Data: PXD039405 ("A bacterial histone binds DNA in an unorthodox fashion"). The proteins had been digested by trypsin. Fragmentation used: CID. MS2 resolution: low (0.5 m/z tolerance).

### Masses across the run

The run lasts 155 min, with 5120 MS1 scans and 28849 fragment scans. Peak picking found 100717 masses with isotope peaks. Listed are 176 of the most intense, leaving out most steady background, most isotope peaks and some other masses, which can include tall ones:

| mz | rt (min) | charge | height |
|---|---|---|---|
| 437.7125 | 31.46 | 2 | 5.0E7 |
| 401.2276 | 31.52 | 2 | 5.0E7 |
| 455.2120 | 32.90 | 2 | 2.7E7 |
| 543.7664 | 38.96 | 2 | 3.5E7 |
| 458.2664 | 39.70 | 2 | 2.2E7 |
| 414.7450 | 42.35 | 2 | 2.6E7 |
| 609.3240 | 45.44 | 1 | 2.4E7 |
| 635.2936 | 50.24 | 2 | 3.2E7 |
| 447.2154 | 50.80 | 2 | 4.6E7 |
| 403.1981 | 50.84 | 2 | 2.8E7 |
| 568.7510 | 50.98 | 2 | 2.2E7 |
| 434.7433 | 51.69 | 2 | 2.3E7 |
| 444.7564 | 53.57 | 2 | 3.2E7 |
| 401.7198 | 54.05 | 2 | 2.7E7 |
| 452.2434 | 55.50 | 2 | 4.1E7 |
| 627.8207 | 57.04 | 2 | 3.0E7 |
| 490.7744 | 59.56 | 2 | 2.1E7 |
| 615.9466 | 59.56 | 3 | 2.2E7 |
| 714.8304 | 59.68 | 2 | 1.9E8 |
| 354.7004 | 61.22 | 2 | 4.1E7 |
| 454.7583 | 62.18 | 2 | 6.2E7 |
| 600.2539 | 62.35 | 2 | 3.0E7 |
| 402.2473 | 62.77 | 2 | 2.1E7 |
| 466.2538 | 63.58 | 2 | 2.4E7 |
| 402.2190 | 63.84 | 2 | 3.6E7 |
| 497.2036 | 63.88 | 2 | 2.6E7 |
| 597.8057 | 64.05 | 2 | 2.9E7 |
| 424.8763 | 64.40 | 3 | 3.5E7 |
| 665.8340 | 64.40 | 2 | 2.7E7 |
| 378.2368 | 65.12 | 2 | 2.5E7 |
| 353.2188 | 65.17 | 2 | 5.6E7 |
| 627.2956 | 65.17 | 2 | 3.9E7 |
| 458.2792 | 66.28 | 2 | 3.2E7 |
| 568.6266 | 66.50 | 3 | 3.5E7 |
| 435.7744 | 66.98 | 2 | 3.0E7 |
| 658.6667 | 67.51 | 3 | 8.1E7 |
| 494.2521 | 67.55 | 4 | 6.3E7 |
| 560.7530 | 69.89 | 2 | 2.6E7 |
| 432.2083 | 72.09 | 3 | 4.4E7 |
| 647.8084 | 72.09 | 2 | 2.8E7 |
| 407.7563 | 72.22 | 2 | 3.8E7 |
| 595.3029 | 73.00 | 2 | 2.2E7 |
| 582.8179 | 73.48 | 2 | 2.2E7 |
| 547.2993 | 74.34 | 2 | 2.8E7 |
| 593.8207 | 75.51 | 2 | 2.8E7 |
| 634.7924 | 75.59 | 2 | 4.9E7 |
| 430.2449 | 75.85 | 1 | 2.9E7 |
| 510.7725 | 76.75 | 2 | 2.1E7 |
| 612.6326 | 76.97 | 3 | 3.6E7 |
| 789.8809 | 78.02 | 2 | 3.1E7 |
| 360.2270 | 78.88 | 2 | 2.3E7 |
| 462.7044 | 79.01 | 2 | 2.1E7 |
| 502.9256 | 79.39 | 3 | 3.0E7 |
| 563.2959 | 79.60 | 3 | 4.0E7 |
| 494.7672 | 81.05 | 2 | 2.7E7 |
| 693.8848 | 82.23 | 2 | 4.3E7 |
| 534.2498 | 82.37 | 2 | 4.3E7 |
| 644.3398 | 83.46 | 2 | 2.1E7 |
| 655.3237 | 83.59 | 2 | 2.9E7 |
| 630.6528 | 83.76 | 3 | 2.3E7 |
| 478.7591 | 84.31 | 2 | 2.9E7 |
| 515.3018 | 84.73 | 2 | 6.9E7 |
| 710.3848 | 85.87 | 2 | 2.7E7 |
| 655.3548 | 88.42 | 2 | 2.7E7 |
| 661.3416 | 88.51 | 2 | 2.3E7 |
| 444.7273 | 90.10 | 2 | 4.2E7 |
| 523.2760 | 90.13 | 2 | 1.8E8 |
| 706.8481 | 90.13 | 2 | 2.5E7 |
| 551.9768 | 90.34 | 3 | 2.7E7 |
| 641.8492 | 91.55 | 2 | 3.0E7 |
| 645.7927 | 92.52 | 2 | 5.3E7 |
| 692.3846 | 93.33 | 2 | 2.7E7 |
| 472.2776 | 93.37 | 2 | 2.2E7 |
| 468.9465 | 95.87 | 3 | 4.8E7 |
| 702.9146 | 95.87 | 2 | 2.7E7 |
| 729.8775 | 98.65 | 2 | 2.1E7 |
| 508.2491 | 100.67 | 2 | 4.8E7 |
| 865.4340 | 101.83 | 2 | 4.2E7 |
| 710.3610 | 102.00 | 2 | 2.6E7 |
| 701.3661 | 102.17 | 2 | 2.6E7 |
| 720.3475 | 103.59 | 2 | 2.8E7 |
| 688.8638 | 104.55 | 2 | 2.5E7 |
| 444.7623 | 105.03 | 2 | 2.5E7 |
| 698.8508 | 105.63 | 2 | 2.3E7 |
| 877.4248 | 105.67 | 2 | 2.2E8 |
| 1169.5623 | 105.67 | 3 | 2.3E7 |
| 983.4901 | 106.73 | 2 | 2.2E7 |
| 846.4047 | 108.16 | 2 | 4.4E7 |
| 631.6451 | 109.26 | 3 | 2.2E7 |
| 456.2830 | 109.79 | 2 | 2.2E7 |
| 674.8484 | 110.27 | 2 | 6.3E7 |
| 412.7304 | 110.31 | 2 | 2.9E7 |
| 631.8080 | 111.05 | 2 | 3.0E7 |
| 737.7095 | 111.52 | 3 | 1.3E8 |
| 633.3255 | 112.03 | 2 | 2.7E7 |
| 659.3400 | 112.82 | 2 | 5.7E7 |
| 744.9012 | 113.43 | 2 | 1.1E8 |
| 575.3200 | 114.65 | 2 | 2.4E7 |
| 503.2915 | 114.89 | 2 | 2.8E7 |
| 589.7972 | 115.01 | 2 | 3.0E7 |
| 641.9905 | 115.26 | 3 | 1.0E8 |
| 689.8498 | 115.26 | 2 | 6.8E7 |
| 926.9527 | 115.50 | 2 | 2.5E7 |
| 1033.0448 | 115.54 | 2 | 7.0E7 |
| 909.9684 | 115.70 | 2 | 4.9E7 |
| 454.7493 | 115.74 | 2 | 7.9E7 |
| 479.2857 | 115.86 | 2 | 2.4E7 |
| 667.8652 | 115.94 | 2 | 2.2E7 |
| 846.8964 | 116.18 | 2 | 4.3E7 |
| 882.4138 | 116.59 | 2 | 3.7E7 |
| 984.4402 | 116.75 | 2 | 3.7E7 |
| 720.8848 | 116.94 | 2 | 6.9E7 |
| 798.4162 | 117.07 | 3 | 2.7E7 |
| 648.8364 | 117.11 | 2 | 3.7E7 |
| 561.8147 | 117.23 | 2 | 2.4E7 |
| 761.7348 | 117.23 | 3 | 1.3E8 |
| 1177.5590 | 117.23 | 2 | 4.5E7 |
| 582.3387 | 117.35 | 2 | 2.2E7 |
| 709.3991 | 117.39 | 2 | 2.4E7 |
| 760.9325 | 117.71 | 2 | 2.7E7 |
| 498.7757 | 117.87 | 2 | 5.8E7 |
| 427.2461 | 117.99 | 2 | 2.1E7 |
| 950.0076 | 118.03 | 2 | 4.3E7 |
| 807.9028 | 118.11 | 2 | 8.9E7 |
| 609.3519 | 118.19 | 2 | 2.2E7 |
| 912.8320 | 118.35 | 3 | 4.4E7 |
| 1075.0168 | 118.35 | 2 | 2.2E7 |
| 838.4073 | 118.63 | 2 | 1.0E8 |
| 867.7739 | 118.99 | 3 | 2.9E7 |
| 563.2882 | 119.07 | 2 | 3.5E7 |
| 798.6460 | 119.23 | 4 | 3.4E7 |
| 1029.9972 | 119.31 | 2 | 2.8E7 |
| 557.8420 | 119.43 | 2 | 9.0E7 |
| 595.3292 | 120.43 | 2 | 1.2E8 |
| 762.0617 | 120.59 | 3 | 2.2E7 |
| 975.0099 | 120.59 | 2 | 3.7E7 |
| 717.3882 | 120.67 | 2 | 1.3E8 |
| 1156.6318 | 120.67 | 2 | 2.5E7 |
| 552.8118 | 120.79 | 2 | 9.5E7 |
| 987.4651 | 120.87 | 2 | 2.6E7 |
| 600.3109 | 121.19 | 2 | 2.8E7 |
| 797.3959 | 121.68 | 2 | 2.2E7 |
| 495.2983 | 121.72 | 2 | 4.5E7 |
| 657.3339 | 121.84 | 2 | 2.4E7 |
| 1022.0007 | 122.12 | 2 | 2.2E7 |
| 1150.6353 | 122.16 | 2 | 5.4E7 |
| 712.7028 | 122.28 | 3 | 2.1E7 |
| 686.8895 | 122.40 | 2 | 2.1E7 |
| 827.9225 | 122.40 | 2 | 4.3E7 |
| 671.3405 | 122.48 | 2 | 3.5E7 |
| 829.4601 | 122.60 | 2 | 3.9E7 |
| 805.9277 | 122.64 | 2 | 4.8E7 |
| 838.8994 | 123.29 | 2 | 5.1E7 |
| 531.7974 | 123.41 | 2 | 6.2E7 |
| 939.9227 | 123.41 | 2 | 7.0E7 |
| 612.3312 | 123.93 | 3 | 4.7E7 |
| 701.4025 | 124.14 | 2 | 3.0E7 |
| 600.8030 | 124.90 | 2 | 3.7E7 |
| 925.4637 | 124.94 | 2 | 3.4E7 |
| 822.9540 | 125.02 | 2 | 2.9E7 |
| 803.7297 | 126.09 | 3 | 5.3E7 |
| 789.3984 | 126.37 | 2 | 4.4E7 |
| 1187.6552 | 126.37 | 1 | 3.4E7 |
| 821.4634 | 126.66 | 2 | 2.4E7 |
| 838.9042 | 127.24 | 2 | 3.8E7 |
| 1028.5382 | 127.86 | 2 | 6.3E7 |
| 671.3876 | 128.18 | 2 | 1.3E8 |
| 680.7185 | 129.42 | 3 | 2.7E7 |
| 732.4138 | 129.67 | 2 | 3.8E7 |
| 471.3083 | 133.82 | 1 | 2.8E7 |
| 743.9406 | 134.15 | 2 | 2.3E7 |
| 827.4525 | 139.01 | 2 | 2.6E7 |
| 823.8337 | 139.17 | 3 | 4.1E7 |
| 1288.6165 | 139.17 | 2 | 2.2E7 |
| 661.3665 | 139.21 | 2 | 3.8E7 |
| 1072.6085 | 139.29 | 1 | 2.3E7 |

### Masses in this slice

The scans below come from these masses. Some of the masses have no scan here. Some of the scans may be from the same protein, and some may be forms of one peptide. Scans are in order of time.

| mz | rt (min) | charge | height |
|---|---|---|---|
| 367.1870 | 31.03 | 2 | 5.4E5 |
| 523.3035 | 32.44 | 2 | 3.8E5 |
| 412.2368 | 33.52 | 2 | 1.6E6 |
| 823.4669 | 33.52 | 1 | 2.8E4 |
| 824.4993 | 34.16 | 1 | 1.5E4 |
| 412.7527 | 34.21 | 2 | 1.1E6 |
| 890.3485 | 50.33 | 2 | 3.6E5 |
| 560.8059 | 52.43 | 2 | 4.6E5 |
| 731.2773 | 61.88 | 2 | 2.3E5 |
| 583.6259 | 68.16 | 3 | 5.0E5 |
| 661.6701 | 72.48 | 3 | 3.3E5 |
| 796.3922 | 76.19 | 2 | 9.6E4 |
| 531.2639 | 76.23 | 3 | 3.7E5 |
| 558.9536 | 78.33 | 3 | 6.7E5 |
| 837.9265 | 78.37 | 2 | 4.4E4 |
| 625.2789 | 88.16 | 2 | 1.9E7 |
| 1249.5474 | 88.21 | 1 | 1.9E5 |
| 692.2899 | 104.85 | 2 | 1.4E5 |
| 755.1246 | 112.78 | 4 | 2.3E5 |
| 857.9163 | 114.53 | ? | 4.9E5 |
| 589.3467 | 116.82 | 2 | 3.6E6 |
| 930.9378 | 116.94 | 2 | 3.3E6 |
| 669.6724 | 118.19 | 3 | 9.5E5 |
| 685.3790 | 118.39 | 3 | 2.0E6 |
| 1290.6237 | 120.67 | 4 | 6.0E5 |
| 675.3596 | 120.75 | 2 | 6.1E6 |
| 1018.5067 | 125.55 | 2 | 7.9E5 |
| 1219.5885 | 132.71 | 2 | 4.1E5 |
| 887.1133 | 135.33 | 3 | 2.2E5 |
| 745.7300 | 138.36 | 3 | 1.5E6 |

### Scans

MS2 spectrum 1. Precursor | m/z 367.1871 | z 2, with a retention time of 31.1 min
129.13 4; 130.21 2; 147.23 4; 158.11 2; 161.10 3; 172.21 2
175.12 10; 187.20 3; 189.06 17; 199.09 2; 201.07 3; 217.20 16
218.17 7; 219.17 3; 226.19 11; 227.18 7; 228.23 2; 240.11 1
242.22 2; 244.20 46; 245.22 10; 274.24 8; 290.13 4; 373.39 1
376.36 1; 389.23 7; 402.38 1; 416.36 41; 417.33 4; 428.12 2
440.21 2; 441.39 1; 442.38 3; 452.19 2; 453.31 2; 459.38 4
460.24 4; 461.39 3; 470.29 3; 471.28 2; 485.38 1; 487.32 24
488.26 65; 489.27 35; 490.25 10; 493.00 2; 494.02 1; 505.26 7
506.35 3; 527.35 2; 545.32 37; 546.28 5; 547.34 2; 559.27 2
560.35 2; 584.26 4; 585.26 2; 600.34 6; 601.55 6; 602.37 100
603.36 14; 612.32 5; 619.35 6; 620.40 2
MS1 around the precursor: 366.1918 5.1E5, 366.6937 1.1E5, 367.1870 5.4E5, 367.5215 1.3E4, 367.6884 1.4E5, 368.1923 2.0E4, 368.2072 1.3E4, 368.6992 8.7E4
Assigned peaks:
m/z 175.12: y1 +R
m/z 274.24: y2 +V
m/z 416.36: y4 +AA
m/z 545.32: y5 +E
m/z 602.37: y6 +G
m/z 189.06: b2 +MG
m/z 389.23: b4 +EA
m/z 460.24: b5 +A
m/z 584.26: y6-18
m/z 161.10: a2
m/z 290.13: a3
m/z 417.33: y4 isotope
m/z 546.28: y5 isotope
m/z 585.26: y6-18 isotope
m/z 603.36: y6 isotope
Rank 1: MGEAAVR
Confidence in the match: 99%
From: Pyruvate carboxylase (Bd3861, Q6MGR3)

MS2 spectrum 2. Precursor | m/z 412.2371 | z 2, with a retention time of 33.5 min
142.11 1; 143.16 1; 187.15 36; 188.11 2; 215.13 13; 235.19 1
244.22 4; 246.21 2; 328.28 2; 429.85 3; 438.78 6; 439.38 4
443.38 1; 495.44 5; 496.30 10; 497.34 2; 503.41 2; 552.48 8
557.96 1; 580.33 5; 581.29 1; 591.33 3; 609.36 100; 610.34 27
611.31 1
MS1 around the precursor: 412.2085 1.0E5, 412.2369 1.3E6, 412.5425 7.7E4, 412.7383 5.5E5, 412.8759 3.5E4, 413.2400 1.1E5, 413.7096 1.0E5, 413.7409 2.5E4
Assigned peaks:
m/z 244.22: y2 +PK
m/z 496.30: y4 +DH
m/z 609.36: y5 +L
m/z 215.13: b2 +TI
m/z 580.33: b5 +LDH
m/z 591.33: y5-18
m/z 187.15: a2
m/z 497.34: y4 isotope
m/z 581.29: b5 isotope
m/z 610.34: y5 isotope
Rank 1: TILDHPK
Confidence in the match: 98%
From: Pyruvate carboxylase (Bd3861, Q6MGR3)

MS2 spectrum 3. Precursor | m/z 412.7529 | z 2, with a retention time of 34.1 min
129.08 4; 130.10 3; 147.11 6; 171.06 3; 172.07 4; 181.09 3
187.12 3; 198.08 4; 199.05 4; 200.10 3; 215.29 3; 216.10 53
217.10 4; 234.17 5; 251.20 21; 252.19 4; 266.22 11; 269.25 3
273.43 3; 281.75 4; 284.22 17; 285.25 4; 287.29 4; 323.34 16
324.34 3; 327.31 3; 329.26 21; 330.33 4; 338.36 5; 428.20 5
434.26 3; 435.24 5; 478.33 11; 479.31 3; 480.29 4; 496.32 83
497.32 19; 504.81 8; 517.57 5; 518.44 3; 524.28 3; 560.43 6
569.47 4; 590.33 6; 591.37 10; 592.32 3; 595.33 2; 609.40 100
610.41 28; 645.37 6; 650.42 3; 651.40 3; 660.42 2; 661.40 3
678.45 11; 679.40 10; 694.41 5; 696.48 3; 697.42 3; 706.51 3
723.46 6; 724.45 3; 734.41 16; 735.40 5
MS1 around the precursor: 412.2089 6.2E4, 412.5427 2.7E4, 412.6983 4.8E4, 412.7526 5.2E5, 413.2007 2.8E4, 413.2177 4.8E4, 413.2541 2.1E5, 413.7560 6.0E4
Assigned peaks:
m/z 147.11: y1 +K
m/z 284.22: y2 +H
m/z 496.32: y4 +VL
m/z 609.40: y5 +I
m/z 723.46: y6 +N
m/z 216.10: b2 +TN
m/z 329.26: b3 +I
m/z 428.20: b4 +V
m/z 678.45: b6 +LH
m/z 129.08: y1-18
m/z 266.22: y2-18
m/z 478.33: y4-18
m/z 591.37: y5-18
m/z 198.08: b2-18
m/z 524.28: b5-17
m/z 660.42: b6-18
m/z 661.40: b6-17
m/z 650.42: a6
m/z 497.32: y4 isotope
m/z 610.41: y5 isotope
m/z 724.45: y6 isotope
Rank 1: TNIVLHK
Confidence in the match: 99%
From: Pyruvate carboxylase (Bd3861, Q6MGR3)

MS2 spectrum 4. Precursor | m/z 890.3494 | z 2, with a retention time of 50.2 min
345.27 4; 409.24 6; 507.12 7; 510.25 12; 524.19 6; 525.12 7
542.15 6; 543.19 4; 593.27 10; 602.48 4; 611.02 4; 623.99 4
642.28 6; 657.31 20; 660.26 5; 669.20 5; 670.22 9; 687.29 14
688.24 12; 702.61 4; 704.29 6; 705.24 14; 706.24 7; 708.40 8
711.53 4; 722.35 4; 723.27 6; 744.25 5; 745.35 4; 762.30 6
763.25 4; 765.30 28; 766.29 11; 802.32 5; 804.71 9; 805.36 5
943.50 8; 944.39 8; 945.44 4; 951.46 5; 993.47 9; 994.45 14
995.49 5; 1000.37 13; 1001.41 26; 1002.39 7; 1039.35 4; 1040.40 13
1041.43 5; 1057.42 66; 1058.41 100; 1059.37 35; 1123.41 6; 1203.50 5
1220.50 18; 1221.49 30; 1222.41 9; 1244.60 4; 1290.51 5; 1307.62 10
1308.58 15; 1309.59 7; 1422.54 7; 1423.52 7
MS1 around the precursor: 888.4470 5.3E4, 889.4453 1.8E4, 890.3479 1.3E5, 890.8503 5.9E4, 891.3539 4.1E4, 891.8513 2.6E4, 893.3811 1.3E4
Assigned peaks:
m/z 409.24: y3 +YAR
m/z 510.25: y4 +T
m/z 657.31: y5 +M(+15.99)
m/z 943.50: y8 +NGD
m/z 1000.37: y9 +G
m/z 1057.42: y10 +G
m/z 1220.50: y11 +Y
m/z 1307.62: y12 +S
m/z 804.71: y15^2 +GEN
m/z 723.27: b7
m/z 951.46: b10 +GGN
m/z 1123.41: b12 +GD
m/z 1039.35: y10-18
m/z 1040.40: y10-17
m/z 1203.50: y11-17
m/z 1290.51: y12-17
m/z 542.15: b6-18
m/z 705.24: b7-18
m/z 762.30: b8-18
m/z 1041.43: y10-17 isotope
Rank 1: GN(+0.98)GENSYGGNGDM(+15.99)TYAR
Confidence in the match: 50%
Runners-up: GNGEN(+0.98)SYGGNGDM(+15.99)TYAR (35%); GNGENSYGGN(+0.98)GDM(+15.99)TYAR (10%)
The doubt is over which residue is modified.
From: Outer membrane porin F (ompF, P02931, Escherichia coli)

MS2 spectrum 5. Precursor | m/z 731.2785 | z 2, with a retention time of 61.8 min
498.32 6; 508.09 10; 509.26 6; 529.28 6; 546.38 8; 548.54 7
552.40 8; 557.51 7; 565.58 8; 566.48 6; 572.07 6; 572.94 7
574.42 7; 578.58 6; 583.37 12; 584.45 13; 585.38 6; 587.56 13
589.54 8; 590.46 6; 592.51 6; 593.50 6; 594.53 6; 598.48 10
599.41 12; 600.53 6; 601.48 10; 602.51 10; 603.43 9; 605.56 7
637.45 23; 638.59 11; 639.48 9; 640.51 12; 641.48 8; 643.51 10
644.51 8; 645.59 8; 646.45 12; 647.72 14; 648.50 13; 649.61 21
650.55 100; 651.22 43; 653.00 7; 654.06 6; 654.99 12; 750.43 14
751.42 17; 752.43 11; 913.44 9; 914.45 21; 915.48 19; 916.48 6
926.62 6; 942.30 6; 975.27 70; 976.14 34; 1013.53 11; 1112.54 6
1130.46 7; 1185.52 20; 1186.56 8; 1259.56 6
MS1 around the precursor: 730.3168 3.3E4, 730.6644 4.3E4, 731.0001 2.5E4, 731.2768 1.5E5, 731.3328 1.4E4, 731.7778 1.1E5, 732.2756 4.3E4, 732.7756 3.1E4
Assigned peaks: -
Rank 1: unidentified

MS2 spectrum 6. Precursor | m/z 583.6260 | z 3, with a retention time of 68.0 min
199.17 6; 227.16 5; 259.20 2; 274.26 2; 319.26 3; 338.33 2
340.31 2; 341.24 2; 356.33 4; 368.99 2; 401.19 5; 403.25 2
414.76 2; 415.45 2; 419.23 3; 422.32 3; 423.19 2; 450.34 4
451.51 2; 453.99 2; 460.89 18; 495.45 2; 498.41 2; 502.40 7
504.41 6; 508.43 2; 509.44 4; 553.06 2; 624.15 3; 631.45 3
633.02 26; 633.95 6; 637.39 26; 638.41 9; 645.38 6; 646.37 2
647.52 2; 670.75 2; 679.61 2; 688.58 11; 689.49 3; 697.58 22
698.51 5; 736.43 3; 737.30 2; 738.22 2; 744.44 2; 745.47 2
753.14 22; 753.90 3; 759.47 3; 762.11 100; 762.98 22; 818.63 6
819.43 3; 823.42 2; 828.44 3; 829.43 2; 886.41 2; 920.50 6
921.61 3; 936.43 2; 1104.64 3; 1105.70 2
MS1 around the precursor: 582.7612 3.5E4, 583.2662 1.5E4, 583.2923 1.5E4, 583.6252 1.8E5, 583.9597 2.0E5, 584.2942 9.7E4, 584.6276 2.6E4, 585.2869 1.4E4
Assigned peaks:
m/z 274.26: y2 +VR
m/z 403.25: y3 +E
m/z 637.39: y5 +PH
m/z 319.26: y5^2
m/z 736.43: y6 +V
m/z 920.50: y8 +PS
m/z 460.89: y8^2
m/z 504.41: y9^2 +S
m/z 1104.64: y10 +P
m/z 633.02: y11^2 +C(+57.02)
m/z 697.58: y12^2 +E
m/z 762.11: y13^2 +E
m/z 818.63: y14^2 +I
m/z 227.16: b2 +II
m/z 356.33: b3 +E
m/z 645.38: b5 +EC(+57.02)
m/z 688.58: y12-18^2
m/z 753.14: y13-18^2
m/z 199.17: a2
m/z 638.41: y5 isotope
m/z 646.37: b5 isotope
m/z 921.61: y8 isotope
m/z 1105.70: y10 isotope
Rank 1: IIEEC(+57.02)PSPSVPHEVR
Confidence in the match: 99%
From: Pyruvate carboxylase (Bd3861, Q6MGR3)

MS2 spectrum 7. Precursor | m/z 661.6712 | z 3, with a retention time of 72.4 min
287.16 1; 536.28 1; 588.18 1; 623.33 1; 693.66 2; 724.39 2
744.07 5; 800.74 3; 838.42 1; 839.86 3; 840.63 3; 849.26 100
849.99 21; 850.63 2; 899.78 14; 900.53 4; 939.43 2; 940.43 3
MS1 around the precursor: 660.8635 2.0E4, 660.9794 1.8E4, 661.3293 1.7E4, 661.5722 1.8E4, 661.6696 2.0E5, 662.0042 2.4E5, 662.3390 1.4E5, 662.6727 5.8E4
Assigned peaks:
m/z 536.28: y5
m/z 623.33: y6 +S
m/z 724.39: y7 +T
m/z 838.42: y8 +N
m/z 939.43: y9 +T
m/z 800.74: y14^2
m/z 849.26: y15^2 +P
m/z 899.78: y16^2 +T
m/z 287.16: b3 +NAT
m/z 839.86: y15-18^2
Rank 1: NATPITNK(+57.02)FTNTSGFANK
Confidence in the match: 70%
From: Outer membrane porin F (ompF, P02931, Escherichia coli), if the peptide is right

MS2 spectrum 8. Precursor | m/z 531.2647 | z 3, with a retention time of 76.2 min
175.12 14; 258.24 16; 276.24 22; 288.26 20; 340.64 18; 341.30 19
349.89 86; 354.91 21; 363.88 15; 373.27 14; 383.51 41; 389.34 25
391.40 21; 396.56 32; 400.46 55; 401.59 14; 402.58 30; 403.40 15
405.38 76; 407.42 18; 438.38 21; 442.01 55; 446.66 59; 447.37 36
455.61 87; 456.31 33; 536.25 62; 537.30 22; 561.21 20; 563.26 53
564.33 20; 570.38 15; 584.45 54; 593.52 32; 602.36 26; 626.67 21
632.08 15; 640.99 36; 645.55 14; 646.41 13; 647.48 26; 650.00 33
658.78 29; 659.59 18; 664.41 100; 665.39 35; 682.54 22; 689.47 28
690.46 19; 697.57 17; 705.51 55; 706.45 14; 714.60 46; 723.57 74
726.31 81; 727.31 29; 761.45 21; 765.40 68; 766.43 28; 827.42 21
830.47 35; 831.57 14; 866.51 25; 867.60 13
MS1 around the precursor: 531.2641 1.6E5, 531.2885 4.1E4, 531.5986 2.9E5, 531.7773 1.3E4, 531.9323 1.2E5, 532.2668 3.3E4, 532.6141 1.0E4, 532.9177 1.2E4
Assigned peaks:
m/z 276.24: y2 +EK
m/z 389.34: y3 +I
m/z 536.25: y4 +F
m/z 664.41: y5 +Q
m/z 765.40: y6 +T
m/z 383.51: y6^2
m/z 866.51: y7 +T
m/z 563.26: b5
m/z 726.31: b6 +Y
m/z 363.88: b6^2
m/z 827.42: b7 +T
m/z 602.36: b10^2 +TQF
m/z 658.78: b11^2 +I
m/z 723.57: b12^2 +E
m/z 537.30: y4 isotope
m/z 564.33: b5 isotope
m/z 665.39: y5 isotope
m/z 727.31: b6 isotope
m/z 766.43: y6 isotope
m/z 867.60: y7 isotope
Rank 1: FRDGSYTTQFIEK
Confidence in the match: 99%
From: Pyruvate carboxylase (Bd3861, Q6MGR3)

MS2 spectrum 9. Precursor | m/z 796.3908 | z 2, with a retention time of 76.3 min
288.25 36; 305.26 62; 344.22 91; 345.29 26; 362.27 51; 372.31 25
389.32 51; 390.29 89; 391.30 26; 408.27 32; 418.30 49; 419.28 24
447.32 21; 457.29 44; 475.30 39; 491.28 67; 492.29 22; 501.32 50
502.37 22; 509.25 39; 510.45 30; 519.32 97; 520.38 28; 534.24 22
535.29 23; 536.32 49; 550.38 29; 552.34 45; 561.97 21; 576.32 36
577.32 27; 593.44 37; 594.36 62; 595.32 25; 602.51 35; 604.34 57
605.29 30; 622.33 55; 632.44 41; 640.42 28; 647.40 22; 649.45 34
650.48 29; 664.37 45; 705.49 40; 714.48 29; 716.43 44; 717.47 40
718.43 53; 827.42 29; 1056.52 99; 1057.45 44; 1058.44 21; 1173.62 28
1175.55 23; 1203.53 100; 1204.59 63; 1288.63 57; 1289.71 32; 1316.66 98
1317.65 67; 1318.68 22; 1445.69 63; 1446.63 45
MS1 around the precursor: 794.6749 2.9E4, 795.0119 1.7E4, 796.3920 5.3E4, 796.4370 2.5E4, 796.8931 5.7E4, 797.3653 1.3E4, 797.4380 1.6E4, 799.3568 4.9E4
Same neutral mass as scan 8, at another charge and at about the same time. The peaks in common include scan 8's b7, y3, y4 and y5.
Assigned peaks:
m/z 389.32: y3 +IEK
m/z 536.32: y4 +F
m/z 664.37: y5 +Q
m/z 1173.62: y10
m/z 1288.63: y11 +D
m/z 827.42: b7
m/z 1056.52: b9 +TQ
m/z 1203.53: b10 +F
m/z 1316.66: b11 +I
m/z 1445.69: b12 +E
m/z 372.31: y3-17
m/z 647.40: y5-17
m/z 535.29: a5
m/z 1175.55: a10
m/z 1057.45: b9 isotope
m/z 1204.59: b10 isotope
m/z 1289.71: y11 isotope
m/z 1317.65: b11 isotope
m/z 1446.63: b12 isotope
Rank 1: FRDGSYTTQFIEK
Confidence in the match: 99%
From: Pyruvate carboxylase (Bd3861, Q6MGR3)

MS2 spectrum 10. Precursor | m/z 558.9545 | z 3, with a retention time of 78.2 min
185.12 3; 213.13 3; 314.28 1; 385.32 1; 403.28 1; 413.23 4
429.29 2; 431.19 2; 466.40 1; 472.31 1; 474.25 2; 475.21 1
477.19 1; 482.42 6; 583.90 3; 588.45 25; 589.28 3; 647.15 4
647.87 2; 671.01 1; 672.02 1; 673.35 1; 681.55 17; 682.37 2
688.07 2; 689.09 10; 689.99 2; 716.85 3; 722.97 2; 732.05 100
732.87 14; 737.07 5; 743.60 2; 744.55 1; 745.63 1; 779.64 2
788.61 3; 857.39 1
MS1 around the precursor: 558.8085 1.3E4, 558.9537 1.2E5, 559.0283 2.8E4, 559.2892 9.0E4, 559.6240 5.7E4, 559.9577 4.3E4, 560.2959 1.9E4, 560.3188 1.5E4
Assigned peaks:
m/z 588.45: y10^2
m/z 681.55: y11^2 +W
m/z 732.05: y12^2 +T
m/z 788.61: y13^2 +I
m/z 213.13: b2 +VI
m/z 185.12: a2
Rank 1: VITWGETREEAIDR
Confidence in the match: 99%
From: Pyruvate carboxylase (Bd3861, Q6MGR3)

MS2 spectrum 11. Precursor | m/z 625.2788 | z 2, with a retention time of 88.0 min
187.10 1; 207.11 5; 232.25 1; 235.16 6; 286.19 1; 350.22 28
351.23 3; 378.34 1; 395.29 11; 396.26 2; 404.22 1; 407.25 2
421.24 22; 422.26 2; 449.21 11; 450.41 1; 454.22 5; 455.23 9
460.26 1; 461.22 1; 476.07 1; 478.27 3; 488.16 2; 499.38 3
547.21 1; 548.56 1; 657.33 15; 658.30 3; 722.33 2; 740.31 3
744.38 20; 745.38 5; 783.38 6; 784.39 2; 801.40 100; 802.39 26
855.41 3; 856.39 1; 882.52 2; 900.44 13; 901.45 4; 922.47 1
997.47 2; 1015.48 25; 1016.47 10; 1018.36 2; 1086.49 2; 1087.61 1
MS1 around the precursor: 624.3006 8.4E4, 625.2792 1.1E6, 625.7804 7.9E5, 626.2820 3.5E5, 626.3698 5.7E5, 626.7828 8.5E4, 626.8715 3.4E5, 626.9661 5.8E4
Assigned peaks:
m/z 395.29: y3 +YGR
m/z 657.33: y5 +FD
m/z 744.38: y6 +S
m/z 801.40: y7 +G
m/z 900.44: y8 +V
m/z 1015.48: y9 +D
m/z 235.16: b2 +YA
m/z 350.22: b3 +D
m/z 449.21: b4 +V
m/z 740.31: b7 +GSF
m/z 855.41: b8 +D
m/z 1018.36: b9 +Y
m/z 783.38: y7-18
m/z 499.38: y9-18^2
m/z 207.11: a2
m/z 421.24: a4
m/z 478.27: a5
m/z 351.23: b3 isotope
m/z 396.26: y3 isotope
m/z 450.41: b4 isotope
m/z 658.30: y5 isotope
m/z 745.38: y6 isotope
m/z 802.39: y7 isotope
m/z 856.39: b8 isotope
m/z 901.45: y8 isotope
m/z 1016.47: y9 isotope
Rank 1: YADVGSFDYGR
Confidence in the match: 99%
From: Outer membrane porin F (ompF, P02931, Escherichia coli)

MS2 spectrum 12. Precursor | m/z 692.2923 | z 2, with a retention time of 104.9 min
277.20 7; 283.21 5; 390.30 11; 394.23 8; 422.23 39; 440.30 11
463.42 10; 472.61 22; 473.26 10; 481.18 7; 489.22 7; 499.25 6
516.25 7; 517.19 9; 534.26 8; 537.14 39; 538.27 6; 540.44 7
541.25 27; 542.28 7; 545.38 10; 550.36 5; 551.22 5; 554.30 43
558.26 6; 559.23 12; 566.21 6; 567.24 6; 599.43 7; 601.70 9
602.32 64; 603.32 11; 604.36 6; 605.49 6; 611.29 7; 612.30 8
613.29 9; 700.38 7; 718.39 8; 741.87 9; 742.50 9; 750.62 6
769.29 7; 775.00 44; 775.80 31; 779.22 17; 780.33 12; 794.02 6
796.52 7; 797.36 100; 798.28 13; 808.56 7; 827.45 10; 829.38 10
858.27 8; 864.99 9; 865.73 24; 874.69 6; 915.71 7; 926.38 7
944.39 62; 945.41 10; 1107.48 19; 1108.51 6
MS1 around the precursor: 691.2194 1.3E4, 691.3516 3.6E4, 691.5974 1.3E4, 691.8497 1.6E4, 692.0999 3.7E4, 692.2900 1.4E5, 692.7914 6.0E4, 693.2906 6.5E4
Assigned peaks:
m/z 390.30: y3 +NTR
m/z 537.14: y4 +M(+15.99)
m/z 797.36: y6 +ME
m/z 944.39: y7 +F
m/z 1107.48: y8 +Y
m/z 554.30: y8^2
m/z 277.20: b2 +EF
m/z 440.30: b3 +Y
m/z 718.39: b5 +FM
m/z 926.38: y7-18
m/z 545.38: y8-18^2
m/z 422.23: b3-18
m/z 700.38: b5-18
m/z 829.38: b6-18
m/z 559.23: a4
m/z 538.27: y4 isotope
m/z 798.28: y6 isotope
m/z 945.41: y7 isotope
Rank 1: EFYFMEM(+15.99)NTR
Confidence in the match: 99%
From: Pyruvate carboxylase (Bd3861, Q6MGR3)

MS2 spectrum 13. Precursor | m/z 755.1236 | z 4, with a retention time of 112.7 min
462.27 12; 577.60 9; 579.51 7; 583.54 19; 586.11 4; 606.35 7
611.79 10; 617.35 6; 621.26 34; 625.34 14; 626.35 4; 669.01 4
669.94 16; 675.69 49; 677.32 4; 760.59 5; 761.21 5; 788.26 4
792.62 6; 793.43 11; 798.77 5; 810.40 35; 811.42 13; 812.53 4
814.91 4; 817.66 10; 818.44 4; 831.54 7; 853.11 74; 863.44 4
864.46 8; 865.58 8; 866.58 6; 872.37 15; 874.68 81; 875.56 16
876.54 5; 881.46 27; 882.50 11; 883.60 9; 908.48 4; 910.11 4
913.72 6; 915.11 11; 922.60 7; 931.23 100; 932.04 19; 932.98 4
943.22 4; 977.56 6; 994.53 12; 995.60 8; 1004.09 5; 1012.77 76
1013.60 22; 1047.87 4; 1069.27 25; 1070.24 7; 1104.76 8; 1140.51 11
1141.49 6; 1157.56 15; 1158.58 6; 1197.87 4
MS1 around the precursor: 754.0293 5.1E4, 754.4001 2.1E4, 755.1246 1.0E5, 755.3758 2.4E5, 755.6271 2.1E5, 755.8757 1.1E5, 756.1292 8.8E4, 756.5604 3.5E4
Assigned peaks:
m/z 462.27: y4
m/z 625.34: y5 +Y
m/z 810.40: y7 +AN
m/z 881.46: y8 +A
m/z 994.53: y9 +L
m/z 1157.56: y10 +Y
m/z 872.37: b8
m/z 817.66: b14^2
m/z 874.68: b15^2 +N
m/z 583.54: b15^3
m/z 931.23: b16^2 +I
m/z 621.26: b16^3
m/z 1012.77: b17^2 +Y
m/z 675.69: b17^3
m/z 1069.27: b18^2 +L
m/z 1104.76: b19^2 +A
m/z 853.11: b22^3 +ANY
m/z 915.11: b24^3 +GE
m/z 863.44: y8-18
m/z 864.46: y8-17
m/z 1140.51: y10-17 or b20^2
m/z 811.42: y7 isotope
m/z 882.50: y8 isotope
m/z 995.60: y9 isotope
m/z 1158.58: y10 isotope
Rank 1: KAEQWATGLK(+57.02)YDANNIYLAANYGETR
Confidence in the match: 45%
Runners-up: K(+57.02)AEQWATGLKYDANNIYLAANYGETR (20%)
The doubt is over which residue is modified.
From: Outer membrane porin F (ompF, P02931, Escherichia coli), if the peptide is right

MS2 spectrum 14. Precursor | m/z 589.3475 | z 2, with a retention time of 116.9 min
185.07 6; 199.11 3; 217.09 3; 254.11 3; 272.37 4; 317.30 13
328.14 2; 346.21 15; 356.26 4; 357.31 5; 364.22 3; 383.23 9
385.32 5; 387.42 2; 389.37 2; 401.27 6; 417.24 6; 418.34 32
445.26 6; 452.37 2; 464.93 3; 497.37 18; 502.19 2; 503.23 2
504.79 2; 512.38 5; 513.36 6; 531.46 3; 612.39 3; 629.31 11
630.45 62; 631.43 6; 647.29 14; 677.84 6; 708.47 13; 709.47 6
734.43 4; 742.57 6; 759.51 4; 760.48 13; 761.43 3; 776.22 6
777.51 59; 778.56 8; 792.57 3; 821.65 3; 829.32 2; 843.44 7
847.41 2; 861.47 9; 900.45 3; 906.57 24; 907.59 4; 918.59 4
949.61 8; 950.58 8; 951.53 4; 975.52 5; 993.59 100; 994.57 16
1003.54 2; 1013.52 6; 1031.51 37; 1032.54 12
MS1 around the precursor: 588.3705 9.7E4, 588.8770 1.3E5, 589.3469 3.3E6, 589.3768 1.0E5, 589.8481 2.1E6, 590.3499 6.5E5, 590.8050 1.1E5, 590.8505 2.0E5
Assigned peaks:
m/z 317.30: y3 +GIK
m/z 418.34: y4 +T
m/z 531.46: y5 +L
m/z 630.45: y6 +V
m/z 777.51: y7 +F
m/z 389.37: y7^2
m/z 906.57: y8 +E
m/z 993.59: y9 +S
m/z 497.37: y9^2
m/z 185.07: b2 +AL
m/z 647.29: b6
m/z 760.48: b7 +L
m/z 861.47: b8 +T
m/z 918.59: b9 +G
m/z 1031.51: b10 +I
m/z 513.36: y5-18
m/z 612.39: y6-18
m/z 759.51: y7-18
m/z 975.52: y9-18
m/z 254.11: b3-18
m/z 383.23: b4-18
m/z 629.31: b6-18
m/z 843.44: b8-18
m/z 900.45: b9-18
m/z 1013.52: b10-18
m/z 631.43: y6 isotope
m/z 761.43: b7 isotope
m/z 778.56: y7 isotope
m/z 907.59: y8 isotope
m/z 994.57: y9 isotope
m/z 1032.54: b10 isotope
Rank 1: ALSEFVLTGIK
Confidence in the match: 99%
From: Pyruvate carboxylase (Bd3861, Q6MGR3)

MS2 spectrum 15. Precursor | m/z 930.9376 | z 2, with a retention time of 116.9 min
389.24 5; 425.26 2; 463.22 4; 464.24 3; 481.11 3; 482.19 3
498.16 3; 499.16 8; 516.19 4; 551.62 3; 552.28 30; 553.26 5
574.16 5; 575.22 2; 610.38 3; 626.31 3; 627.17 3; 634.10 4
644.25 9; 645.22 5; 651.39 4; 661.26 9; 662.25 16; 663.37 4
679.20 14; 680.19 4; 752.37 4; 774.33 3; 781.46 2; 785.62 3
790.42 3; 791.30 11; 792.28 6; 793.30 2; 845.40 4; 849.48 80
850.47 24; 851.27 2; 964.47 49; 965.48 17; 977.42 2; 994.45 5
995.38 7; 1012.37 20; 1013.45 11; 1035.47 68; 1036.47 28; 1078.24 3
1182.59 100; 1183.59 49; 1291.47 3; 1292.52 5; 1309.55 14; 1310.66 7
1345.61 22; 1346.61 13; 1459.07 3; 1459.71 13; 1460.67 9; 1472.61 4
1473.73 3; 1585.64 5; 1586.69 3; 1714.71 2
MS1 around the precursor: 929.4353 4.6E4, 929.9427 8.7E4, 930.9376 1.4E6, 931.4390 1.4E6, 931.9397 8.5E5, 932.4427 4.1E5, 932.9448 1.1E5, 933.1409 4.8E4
Assigned peaks:
m/z 389.24: y3 +IEK
m/z 552.28: y4 +Y
m/z 651.39: y5 +V
m/z 752.37: y6 +T
m/z 849.48: y7 +P
m/z 964.47: y8 +D
m/z 1035.47: y9 +A
m/z 1182.59: y10 +F
m/z 1345.61: y11 +Y
m/z 1459.71: y12 +N
m/z 516.19: b5
m/z 679.20: b6 +Y
m/z 1012.37: b9 +FAD
m/z 1309.55: b12 +PTV
m/z 1472.61: b13 +Y
m/z 1585.64: b14 +I
m/z 1714.71: b15 +E
m/z 498.16: b5-18
m/z 499.16: b5-17
m/z 661.26: b6-18
m/z 662.25: b6-17
m/z 994.45: b9-18
m/z 995.38: b9-17
m/z 1291.47: b12-18
m/z 1292.52: b12-17
m/z 553.26: y4 isotope
m/z 663.37: b6-17 isotope
m/z 680.19: b6 isotope
m/z 850.47: y7 isotope
m/z 965.48: y8 isotope
m/z 1013.45: b9 isotope
m/z 1036.47: y9 isotope
m/z 1183.59: y10 isotope
m/z 1310.66: b12 isotope
m/z 1346.61: y11 isotope
m/z 1460.67: y12 isotope
m/z 1473.73: b13 isotope
m/z 1586.69: b14 isotope
Rank 1: SEGQNYFADPTVYIEK
Confidence in the match: 99%
From: Pyruvate carboxylase (Bd3861, Q6MGR3)

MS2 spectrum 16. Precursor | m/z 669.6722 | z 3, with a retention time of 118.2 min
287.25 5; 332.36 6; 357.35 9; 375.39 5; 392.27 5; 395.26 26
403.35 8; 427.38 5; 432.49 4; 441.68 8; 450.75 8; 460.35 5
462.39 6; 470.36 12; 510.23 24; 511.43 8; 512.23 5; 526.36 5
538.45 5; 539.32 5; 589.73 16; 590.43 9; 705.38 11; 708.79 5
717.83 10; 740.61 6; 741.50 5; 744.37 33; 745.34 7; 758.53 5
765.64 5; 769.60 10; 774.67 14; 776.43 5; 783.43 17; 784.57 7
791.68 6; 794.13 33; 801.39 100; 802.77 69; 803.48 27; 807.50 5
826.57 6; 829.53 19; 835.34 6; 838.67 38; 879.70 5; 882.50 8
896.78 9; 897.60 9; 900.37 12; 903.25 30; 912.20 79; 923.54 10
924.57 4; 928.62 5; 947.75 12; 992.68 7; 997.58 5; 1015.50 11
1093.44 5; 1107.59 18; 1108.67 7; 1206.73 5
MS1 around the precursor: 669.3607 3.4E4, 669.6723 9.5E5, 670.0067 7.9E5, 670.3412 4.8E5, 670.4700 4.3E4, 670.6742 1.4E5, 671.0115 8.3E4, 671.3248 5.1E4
Relative to scan 11, this peptide measures about 757.45 Da heavier. Recurring here: scan 11's y3, y6, y7, y8 and y9. Moved by the same mass: scan 11's b2 to 992.68 (b9 here), b3 to 1107.59 (b10 here), b4 to 1206.73 (b11 here).
Assigned peaks:
m/z 395.26: y3 +YGR
m/z 510.23: y4 +D
m/z 744.37: y6 +SF
m/z 801.39: y7 +G
m/z 900.37: y8 +V
m/z 450.75: y8^2
m/z 1015.50: y9 +D
m/z 717.83: y12^2 +K(+57.02)YA
m/z 774.67: y13^2 +L
m/z 802.77: y14^2 +G
m/z 838.67: y15^2 +A
m/z 912.20: y16^2 +F
m/z 947.75: y17^2 +A
m/z 332.36: b3 +LAF
m/z 403.35: b4 +A
m/z 460.35: b5 +G
m/z 758.53: b7 +LK(+57.02)
m/z 992.68: b9 +YA
m/z 1107.59: b10 +D
m/z 1206.73: b11 +V
m/z 783.43: y7-18
m/z 882.50: y8-18
m/z 794.13: y14-18^2
m/z 829.53: y15-18^2
m/z 511.43: y4 isotope
m/z 745.34: y6 isotope
m/z 784.57: y7-18 isotope
m/z 1108.67: b10 isotope
Rank 1: LAFAGLK(+57.02)YADVGSFDYGR
Confidence in the match: 75%
From: Outer membrane porin F (ompF, P02931, Escherichia coli), if the peptide is right

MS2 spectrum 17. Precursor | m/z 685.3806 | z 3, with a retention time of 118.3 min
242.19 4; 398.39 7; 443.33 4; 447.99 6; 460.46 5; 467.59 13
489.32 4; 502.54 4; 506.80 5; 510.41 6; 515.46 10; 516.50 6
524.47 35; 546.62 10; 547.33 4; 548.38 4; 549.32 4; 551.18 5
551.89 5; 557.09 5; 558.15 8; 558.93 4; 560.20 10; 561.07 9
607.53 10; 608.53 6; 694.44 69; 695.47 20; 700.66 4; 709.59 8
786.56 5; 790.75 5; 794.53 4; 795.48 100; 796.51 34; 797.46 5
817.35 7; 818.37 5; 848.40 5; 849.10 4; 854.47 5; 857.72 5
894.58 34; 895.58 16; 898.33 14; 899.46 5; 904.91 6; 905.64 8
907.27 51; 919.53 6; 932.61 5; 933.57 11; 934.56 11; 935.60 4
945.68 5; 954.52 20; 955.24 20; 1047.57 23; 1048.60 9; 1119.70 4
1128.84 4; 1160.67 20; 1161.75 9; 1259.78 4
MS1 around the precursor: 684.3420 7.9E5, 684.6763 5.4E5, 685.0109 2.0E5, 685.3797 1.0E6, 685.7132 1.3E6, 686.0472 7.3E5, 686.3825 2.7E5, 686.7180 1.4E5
Assigned peaks:
m/z 694.44: y6
m/z 795.48: y7 +T
m/z 398.39: y7^2
m/z 894.58: y8 +V
m/z 447.99: y8^2
m/z 857.72: y15^2
m/z 907.27: y16^2 +V
m/z 242.19: b2 +LQ
m/z 1047.57: b9
m/z 524.47: b9^2
m/z 1160.67: b10 +I
m/z 1259.78: b11 +V
m/z 709.59: b13^2 +TG
m/z 954.52: b17^2
m/z 515.46: b9-18^2
m/z 695.47: y6 isotope
m/z 796.51: y7 isotope
m/z 895.58: y8 isotope
m/z 1048.60: b9 isotope
m/z 1161.75: b10 isotope
Rank 1: LQVEHPITEIVTGYDLVK
Confidence in the match: 99%
From: Pyruvate carboxylase (Bd3861, Q6MGR3)

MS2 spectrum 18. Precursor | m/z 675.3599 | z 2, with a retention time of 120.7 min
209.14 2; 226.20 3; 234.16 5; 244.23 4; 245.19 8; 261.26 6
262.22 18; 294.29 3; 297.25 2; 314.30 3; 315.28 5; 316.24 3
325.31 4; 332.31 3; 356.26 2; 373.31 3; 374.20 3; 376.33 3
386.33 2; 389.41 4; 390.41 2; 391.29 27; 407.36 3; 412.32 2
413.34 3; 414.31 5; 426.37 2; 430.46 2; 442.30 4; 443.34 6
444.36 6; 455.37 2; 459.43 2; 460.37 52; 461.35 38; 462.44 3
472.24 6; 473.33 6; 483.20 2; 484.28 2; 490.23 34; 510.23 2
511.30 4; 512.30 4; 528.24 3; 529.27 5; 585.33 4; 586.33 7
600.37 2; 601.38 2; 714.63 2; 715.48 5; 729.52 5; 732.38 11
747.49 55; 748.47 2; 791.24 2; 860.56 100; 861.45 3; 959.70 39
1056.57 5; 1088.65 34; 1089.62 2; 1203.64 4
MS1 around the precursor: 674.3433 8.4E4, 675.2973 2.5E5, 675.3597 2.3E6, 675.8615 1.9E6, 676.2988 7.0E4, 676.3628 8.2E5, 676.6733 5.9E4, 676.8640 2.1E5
Assigned peaks:
m/z 294.29: y2 +FK
m/z 407.36: y3 +L
m/z 747.49: y6 +EPN
m/z 860.56: y7 +I
m/z 959.70: y8 +V
m/z 1088.65: y9 +E
m/z 262.22: b2 +NF
m/z 391.29: b3 +E
m/z 490.23: b4 +V
m/z 732.38: b6 +IE
m/z 1056.57: b9 +PNL
m/z 1203.64: b10 +F
m/z 389.41: y3-18
m/z 601.38: y5-17
m/z 729.52: y6-18
m/z 244.23: b2-18
m/z 245.19: b2-17
m/z 373.31: b3-18
m/z 472.24: b4-18
m/z 473.33: b4-17
m/z 585.33: b5-18
m/z 586.33: b5-17
m/z 715.48: b6-17
m/z 234.16: a2
m/z 748.47: y6 isotope
m/z 861.45: y7 isotope
m/z 1089.62: y9 isotope
Rank 1: NFEVIEPNLFK
Confidence in the match: 99%
From: Pyruvate carboxylase (Bd3861, Q6MGR3)

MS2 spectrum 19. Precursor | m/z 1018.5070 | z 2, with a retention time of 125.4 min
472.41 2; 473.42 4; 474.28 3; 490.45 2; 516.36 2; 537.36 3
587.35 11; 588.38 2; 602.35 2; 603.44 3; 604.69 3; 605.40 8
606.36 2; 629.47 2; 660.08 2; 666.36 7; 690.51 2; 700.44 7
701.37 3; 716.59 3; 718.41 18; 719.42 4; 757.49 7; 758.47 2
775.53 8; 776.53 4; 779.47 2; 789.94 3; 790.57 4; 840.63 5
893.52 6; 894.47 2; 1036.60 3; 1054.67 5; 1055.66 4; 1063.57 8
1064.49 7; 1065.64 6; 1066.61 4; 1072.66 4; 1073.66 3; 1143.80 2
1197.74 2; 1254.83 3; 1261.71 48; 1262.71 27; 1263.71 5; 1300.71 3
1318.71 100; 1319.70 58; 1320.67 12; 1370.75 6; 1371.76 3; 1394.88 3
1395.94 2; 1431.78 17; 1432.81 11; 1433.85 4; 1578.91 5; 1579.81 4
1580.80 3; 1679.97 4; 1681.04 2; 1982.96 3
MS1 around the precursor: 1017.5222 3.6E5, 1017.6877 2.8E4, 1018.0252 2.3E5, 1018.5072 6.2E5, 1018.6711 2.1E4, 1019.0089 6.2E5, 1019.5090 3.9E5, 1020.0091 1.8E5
Assigned peaks:
m/z 537.36: y5
m/z 666.36: y6 +E
m/z 779.47: y7 +I
m/z 893.52: y8 +N
m/z 1063.57: y10 +VA
m/z 1261.71: y12 +PT
m/z 1318.71: y13 +G
m/z 660.08: y13^2
m/z 1431.78: y14 +I
m/z 716.59: y14^2
m/z 1578.91: y15 +F
m/z 789.94: y15^2
m/z 1679.97: y16 +T
m/z 840.63: y16^2
m/z 605.40: b6
m/z 718.41: b7 +I
m/z 775.53: b8 +G
m/z 1072.66: b11 +PTV
m/z 1143.80: b12 +A
m/z 1370.75: b14 +NI
m/z 1300.71: y13-18
m/z 587.35: b6-18
m/z 700.44: b7-18
m/z 757.49: b8-18
m/z 1054.67: b11-18
m/z 690.51: a7
m/z 606.36: b6 isotope
m/z 701.37: b7-18 isotope
m/z 719.42: b7 isotope
m/z 776.53: b8 isotope
m/z 894.47: y8 isotope
m/z 1073.66: b11 isotope
m/z 1262.71: y12 isotope
m/z 1319.70: y13 isotope
m/z 1371.76: b14 isotope
m/z 1432.81: y14 isotope
m/z 1579.81: y15 isotope
m/z 1681.04: y16 isotope
Rank 1: DAGITFIGPTVANIEAM(+15.99)GDK
Confidence in the match: 99%
From: Pyruvate carboxylase (Bd3861, Q6MGR3)

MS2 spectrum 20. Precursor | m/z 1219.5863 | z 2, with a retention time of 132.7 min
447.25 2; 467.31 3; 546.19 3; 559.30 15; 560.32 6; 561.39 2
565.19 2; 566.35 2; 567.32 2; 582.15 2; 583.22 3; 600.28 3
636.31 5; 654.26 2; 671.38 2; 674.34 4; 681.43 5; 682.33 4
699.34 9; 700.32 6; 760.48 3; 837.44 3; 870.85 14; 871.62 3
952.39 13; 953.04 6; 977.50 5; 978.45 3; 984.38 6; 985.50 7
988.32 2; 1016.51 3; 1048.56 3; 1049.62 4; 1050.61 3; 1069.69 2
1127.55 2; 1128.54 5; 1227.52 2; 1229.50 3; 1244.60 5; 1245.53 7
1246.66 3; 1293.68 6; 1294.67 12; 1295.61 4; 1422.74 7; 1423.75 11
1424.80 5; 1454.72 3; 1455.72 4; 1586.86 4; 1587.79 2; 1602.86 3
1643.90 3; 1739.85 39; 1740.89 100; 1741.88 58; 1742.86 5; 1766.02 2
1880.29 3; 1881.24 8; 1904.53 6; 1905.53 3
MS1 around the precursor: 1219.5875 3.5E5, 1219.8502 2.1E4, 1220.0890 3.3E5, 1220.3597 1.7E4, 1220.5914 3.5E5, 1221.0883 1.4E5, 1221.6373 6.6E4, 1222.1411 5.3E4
Assigned peaks:
m/z 559.30: y5
m/z 674.34: y6 +D
m/z 837.44: y7 +Y
m/z 984.38: y8 +F
m/z 1293.68: y11 +VPI
m/z 1422.74: y12 +E
m/z 1739.85: y15 +PGY
m/z 870.85: y15^2
m/z 952.39: y16^2 +Y
m/z 699.34: b6
m/z 1016.51: b9 +PGY
m/z 1244.60: b11 +EV
m/z 1454.72: b13 +PI
m/z 447.25: b4-18
m/z 681.43: b6-18
m/z 1127.55: b10-18
m/z 1227.52: b11-17
m/z 671.38: a6
m/z 560.32: y5 isotope
Rank 1: VDSYAYPGYEVPIFYDPMIAK
Confidence in the match: 90%
From: Pyruvate carboxylase (Bd3861, Q6MGR3)

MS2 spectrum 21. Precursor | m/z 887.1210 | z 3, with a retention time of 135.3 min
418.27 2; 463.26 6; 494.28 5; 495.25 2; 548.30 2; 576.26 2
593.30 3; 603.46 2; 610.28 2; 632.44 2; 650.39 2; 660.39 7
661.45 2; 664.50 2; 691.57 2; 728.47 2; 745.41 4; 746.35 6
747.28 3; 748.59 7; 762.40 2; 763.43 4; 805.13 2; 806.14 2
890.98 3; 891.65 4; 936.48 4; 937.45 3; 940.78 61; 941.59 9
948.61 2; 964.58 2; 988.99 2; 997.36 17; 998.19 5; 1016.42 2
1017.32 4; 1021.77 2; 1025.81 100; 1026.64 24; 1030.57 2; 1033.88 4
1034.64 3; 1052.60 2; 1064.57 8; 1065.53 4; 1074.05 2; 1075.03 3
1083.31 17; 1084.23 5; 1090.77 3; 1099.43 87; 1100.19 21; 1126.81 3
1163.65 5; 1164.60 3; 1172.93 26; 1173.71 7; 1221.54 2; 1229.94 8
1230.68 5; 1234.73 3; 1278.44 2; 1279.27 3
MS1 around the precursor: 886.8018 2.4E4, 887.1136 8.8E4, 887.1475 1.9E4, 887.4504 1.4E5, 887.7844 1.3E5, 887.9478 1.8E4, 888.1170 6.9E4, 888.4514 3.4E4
Assigned peaks:
m/z 418.27: y3 +NER
m/z 660.39: y5 +GK(+57.02)
m/z 936.48: y7 +YL
m/z 1064.57: y8 +Q
m/z 1163.65: y9 +V
m/z 1234.73: y10 +A
m/z 691.57: y11^2 +F
m/z 748.59: y12^2 +N
m/z 805.13: y13^2 +L
m/z 890.98: y15^2 +DG
m/z 940.78: y16^2 +V
m/z 997.36: y17^2 +L
m/z 1025.81: y18^2 +G
m/z 1099.43: y19^2 +F
m/z 1172.93: y20^2 +F
m/z 1229.94: y21^2 +N
m/z 463.26: b4
m/z 610.28: b5 +F
m/z 593.30: b5-17
m/z 763.43: b7-17
m/z 661.45: y5 isotope
m/z 937.45: y7 isotope
m/z 1065.53: y8 isotope
Rank 1: NSNFFGLVDGLNFAVQYLGK(+57.02)NER
Confidence in the match: 85%
From: Outer membrane porin F (ompF, P02931, Escherichia coli)

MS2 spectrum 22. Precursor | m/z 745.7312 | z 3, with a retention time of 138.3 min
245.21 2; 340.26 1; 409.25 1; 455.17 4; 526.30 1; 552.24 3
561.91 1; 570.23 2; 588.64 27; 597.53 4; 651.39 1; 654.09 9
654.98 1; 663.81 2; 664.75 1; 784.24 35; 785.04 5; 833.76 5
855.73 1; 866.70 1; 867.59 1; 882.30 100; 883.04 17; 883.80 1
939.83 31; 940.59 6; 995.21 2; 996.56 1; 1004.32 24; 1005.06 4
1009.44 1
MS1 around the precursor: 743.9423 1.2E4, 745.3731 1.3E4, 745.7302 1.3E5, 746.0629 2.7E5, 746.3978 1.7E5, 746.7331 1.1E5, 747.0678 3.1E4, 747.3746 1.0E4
Assigned peaks:
m/z 597.53: y11^2
m/z 654.09: y12^2 +I
m/z 784.24: y14^2 +FL
m/z 833.76: y15^2 +V
m/z 882.30: y16^2 +P
m/z 939.83: y17^2 +D
m/z 1004.32: y18^2 +E
m/z 995.21: y18-18^2
m/z 455.17: b4-18
m/z 552.24: b5-18
m/z 588.64: y16^3 or y11-18^2
Rank 1: EVEDPVFLIAAAITAYNDRK
Confidence in the match: 99%
From: Pyruvate carboxylase (Bd3861, Q6MGR3)

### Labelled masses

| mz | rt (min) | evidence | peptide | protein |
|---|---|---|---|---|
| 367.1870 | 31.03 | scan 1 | MGEAAVR | Pyruvate carboxylase (Q6MGR3) |
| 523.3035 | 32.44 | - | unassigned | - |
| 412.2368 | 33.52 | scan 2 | TILDHPK | Pyruvate carboxylase (Q6MGR3) |
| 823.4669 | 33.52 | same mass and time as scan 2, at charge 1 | TILDHPK | Pyruvate carboxylase (Q6MGR3) |
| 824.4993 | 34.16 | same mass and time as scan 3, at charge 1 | TNIVLHK | Pyruvate carboxylase (Q6MGR3) |
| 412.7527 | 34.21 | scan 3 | TNIVLHK | Pyruvate carboxylase (Q6MGR3) |
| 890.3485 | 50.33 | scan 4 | GN(+0.98)GENSYGGNGDM(+15.99)TYAR (site uncertain) | ompF |
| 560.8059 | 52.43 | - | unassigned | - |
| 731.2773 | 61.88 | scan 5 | unassigned | - |
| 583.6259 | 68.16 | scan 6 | IIEEC(+57.02)PSPSVPHEVR | Pyruvate carboxylase (Q6MGR3) |
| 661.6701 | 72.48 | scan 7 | NATPITNK(+57.02)FTNTSGFANK (uncertain) | ompF, if the peptide is right |
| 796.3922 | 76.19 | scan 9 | FRDGSYTTQFIEK | Pyruvate carboxylase (Q6MGR3) |
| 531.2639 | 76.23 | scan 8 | FRDGSYTTQFIEK | Pyruvate carboxylase (Q6MGR3) |
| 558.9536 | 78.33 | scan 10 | VITWGETREEAIDR | Pyruvate carboxylase (Q6MGR3) |
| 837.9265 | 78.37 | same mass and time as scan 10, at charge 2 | VITWGETREEAIDR | Pyruvate carboxylase (Q6MGR3) |
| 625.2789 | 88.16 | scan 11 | YADVGSFDYGR | ompF |
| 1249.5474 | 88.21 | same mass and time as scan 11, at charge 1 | YADVGSFDYGR | ompF |
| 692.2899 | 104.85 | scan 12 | EFYFMEM(+15.99)NTR | Pyruvate carboxylase (Q6MGR3) |
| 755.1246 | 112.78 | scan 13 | KAEQWATGLK(+57.02)YDANNIYLAANYGETR (only a guess) | ompF, if the peptide is right |
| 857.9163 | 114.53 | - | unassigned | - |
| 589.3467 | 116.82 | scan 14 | ALSEFVLTGIK | Pyruvate carboxylase (Q6MGR3) |
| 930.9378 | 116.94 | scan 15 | SEGQNYFADPTVYIEK | Pyruvate carboxylase (Q6MGR3) |
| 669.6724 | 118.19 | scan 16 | LAFAGLK(+57.02)YADVGSFDYGR (uncertain) | ompF, if the peptide is right |
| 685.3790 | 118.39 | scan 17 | LQVEHPITEIVTGYDLVK | Pyruvate carboxylase (Q6MGR3) |
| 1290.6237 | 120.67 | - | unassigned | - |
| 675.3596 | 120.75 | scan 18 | NFEVIEPNLFK | Pyruvate carboxylase (Q6MGR3) |
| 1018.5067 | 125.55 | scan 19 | DAGITFIGPTVANIEAM(+15.99)GDK | Pyruvate carboxylase (Q6MGR3) |
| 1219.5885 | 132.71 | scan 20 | VDSYAYPGYEVPIFYDPMIAK | Pyruvate carboxylase (Q6MGR3) |
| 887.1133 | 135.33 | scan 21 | NSNFFGLVDGLNFAVQYLGK(+57.02)NER | ompF |
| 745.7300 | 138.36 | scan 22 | EVEDPVFLIAAAITAYNDRK | Pyruvate carboxylase (Q6MGR3) |

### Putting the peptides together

- Scans 1, 2, 3, 6, 8, 9, 10, 12, 14, 15, 17, 18, 19, 20 and 22: 14 peptides of Pyruvate carboxylase (Bd3861, Q6MGR3). These scans cover residues 99-118, 188-203, 240-254, 257-263, 286-313, 370-404 and 408-476 of its 500 residues.
- Scans 4, 11 and 21: 3 peptides of Outer membrane porin F (ompF, P02931, Escherichia coli). These scans cover residues 48-64, 112-122 and 163-185 of its 362 residues. Scans 7, 13 and 16 may belong here too.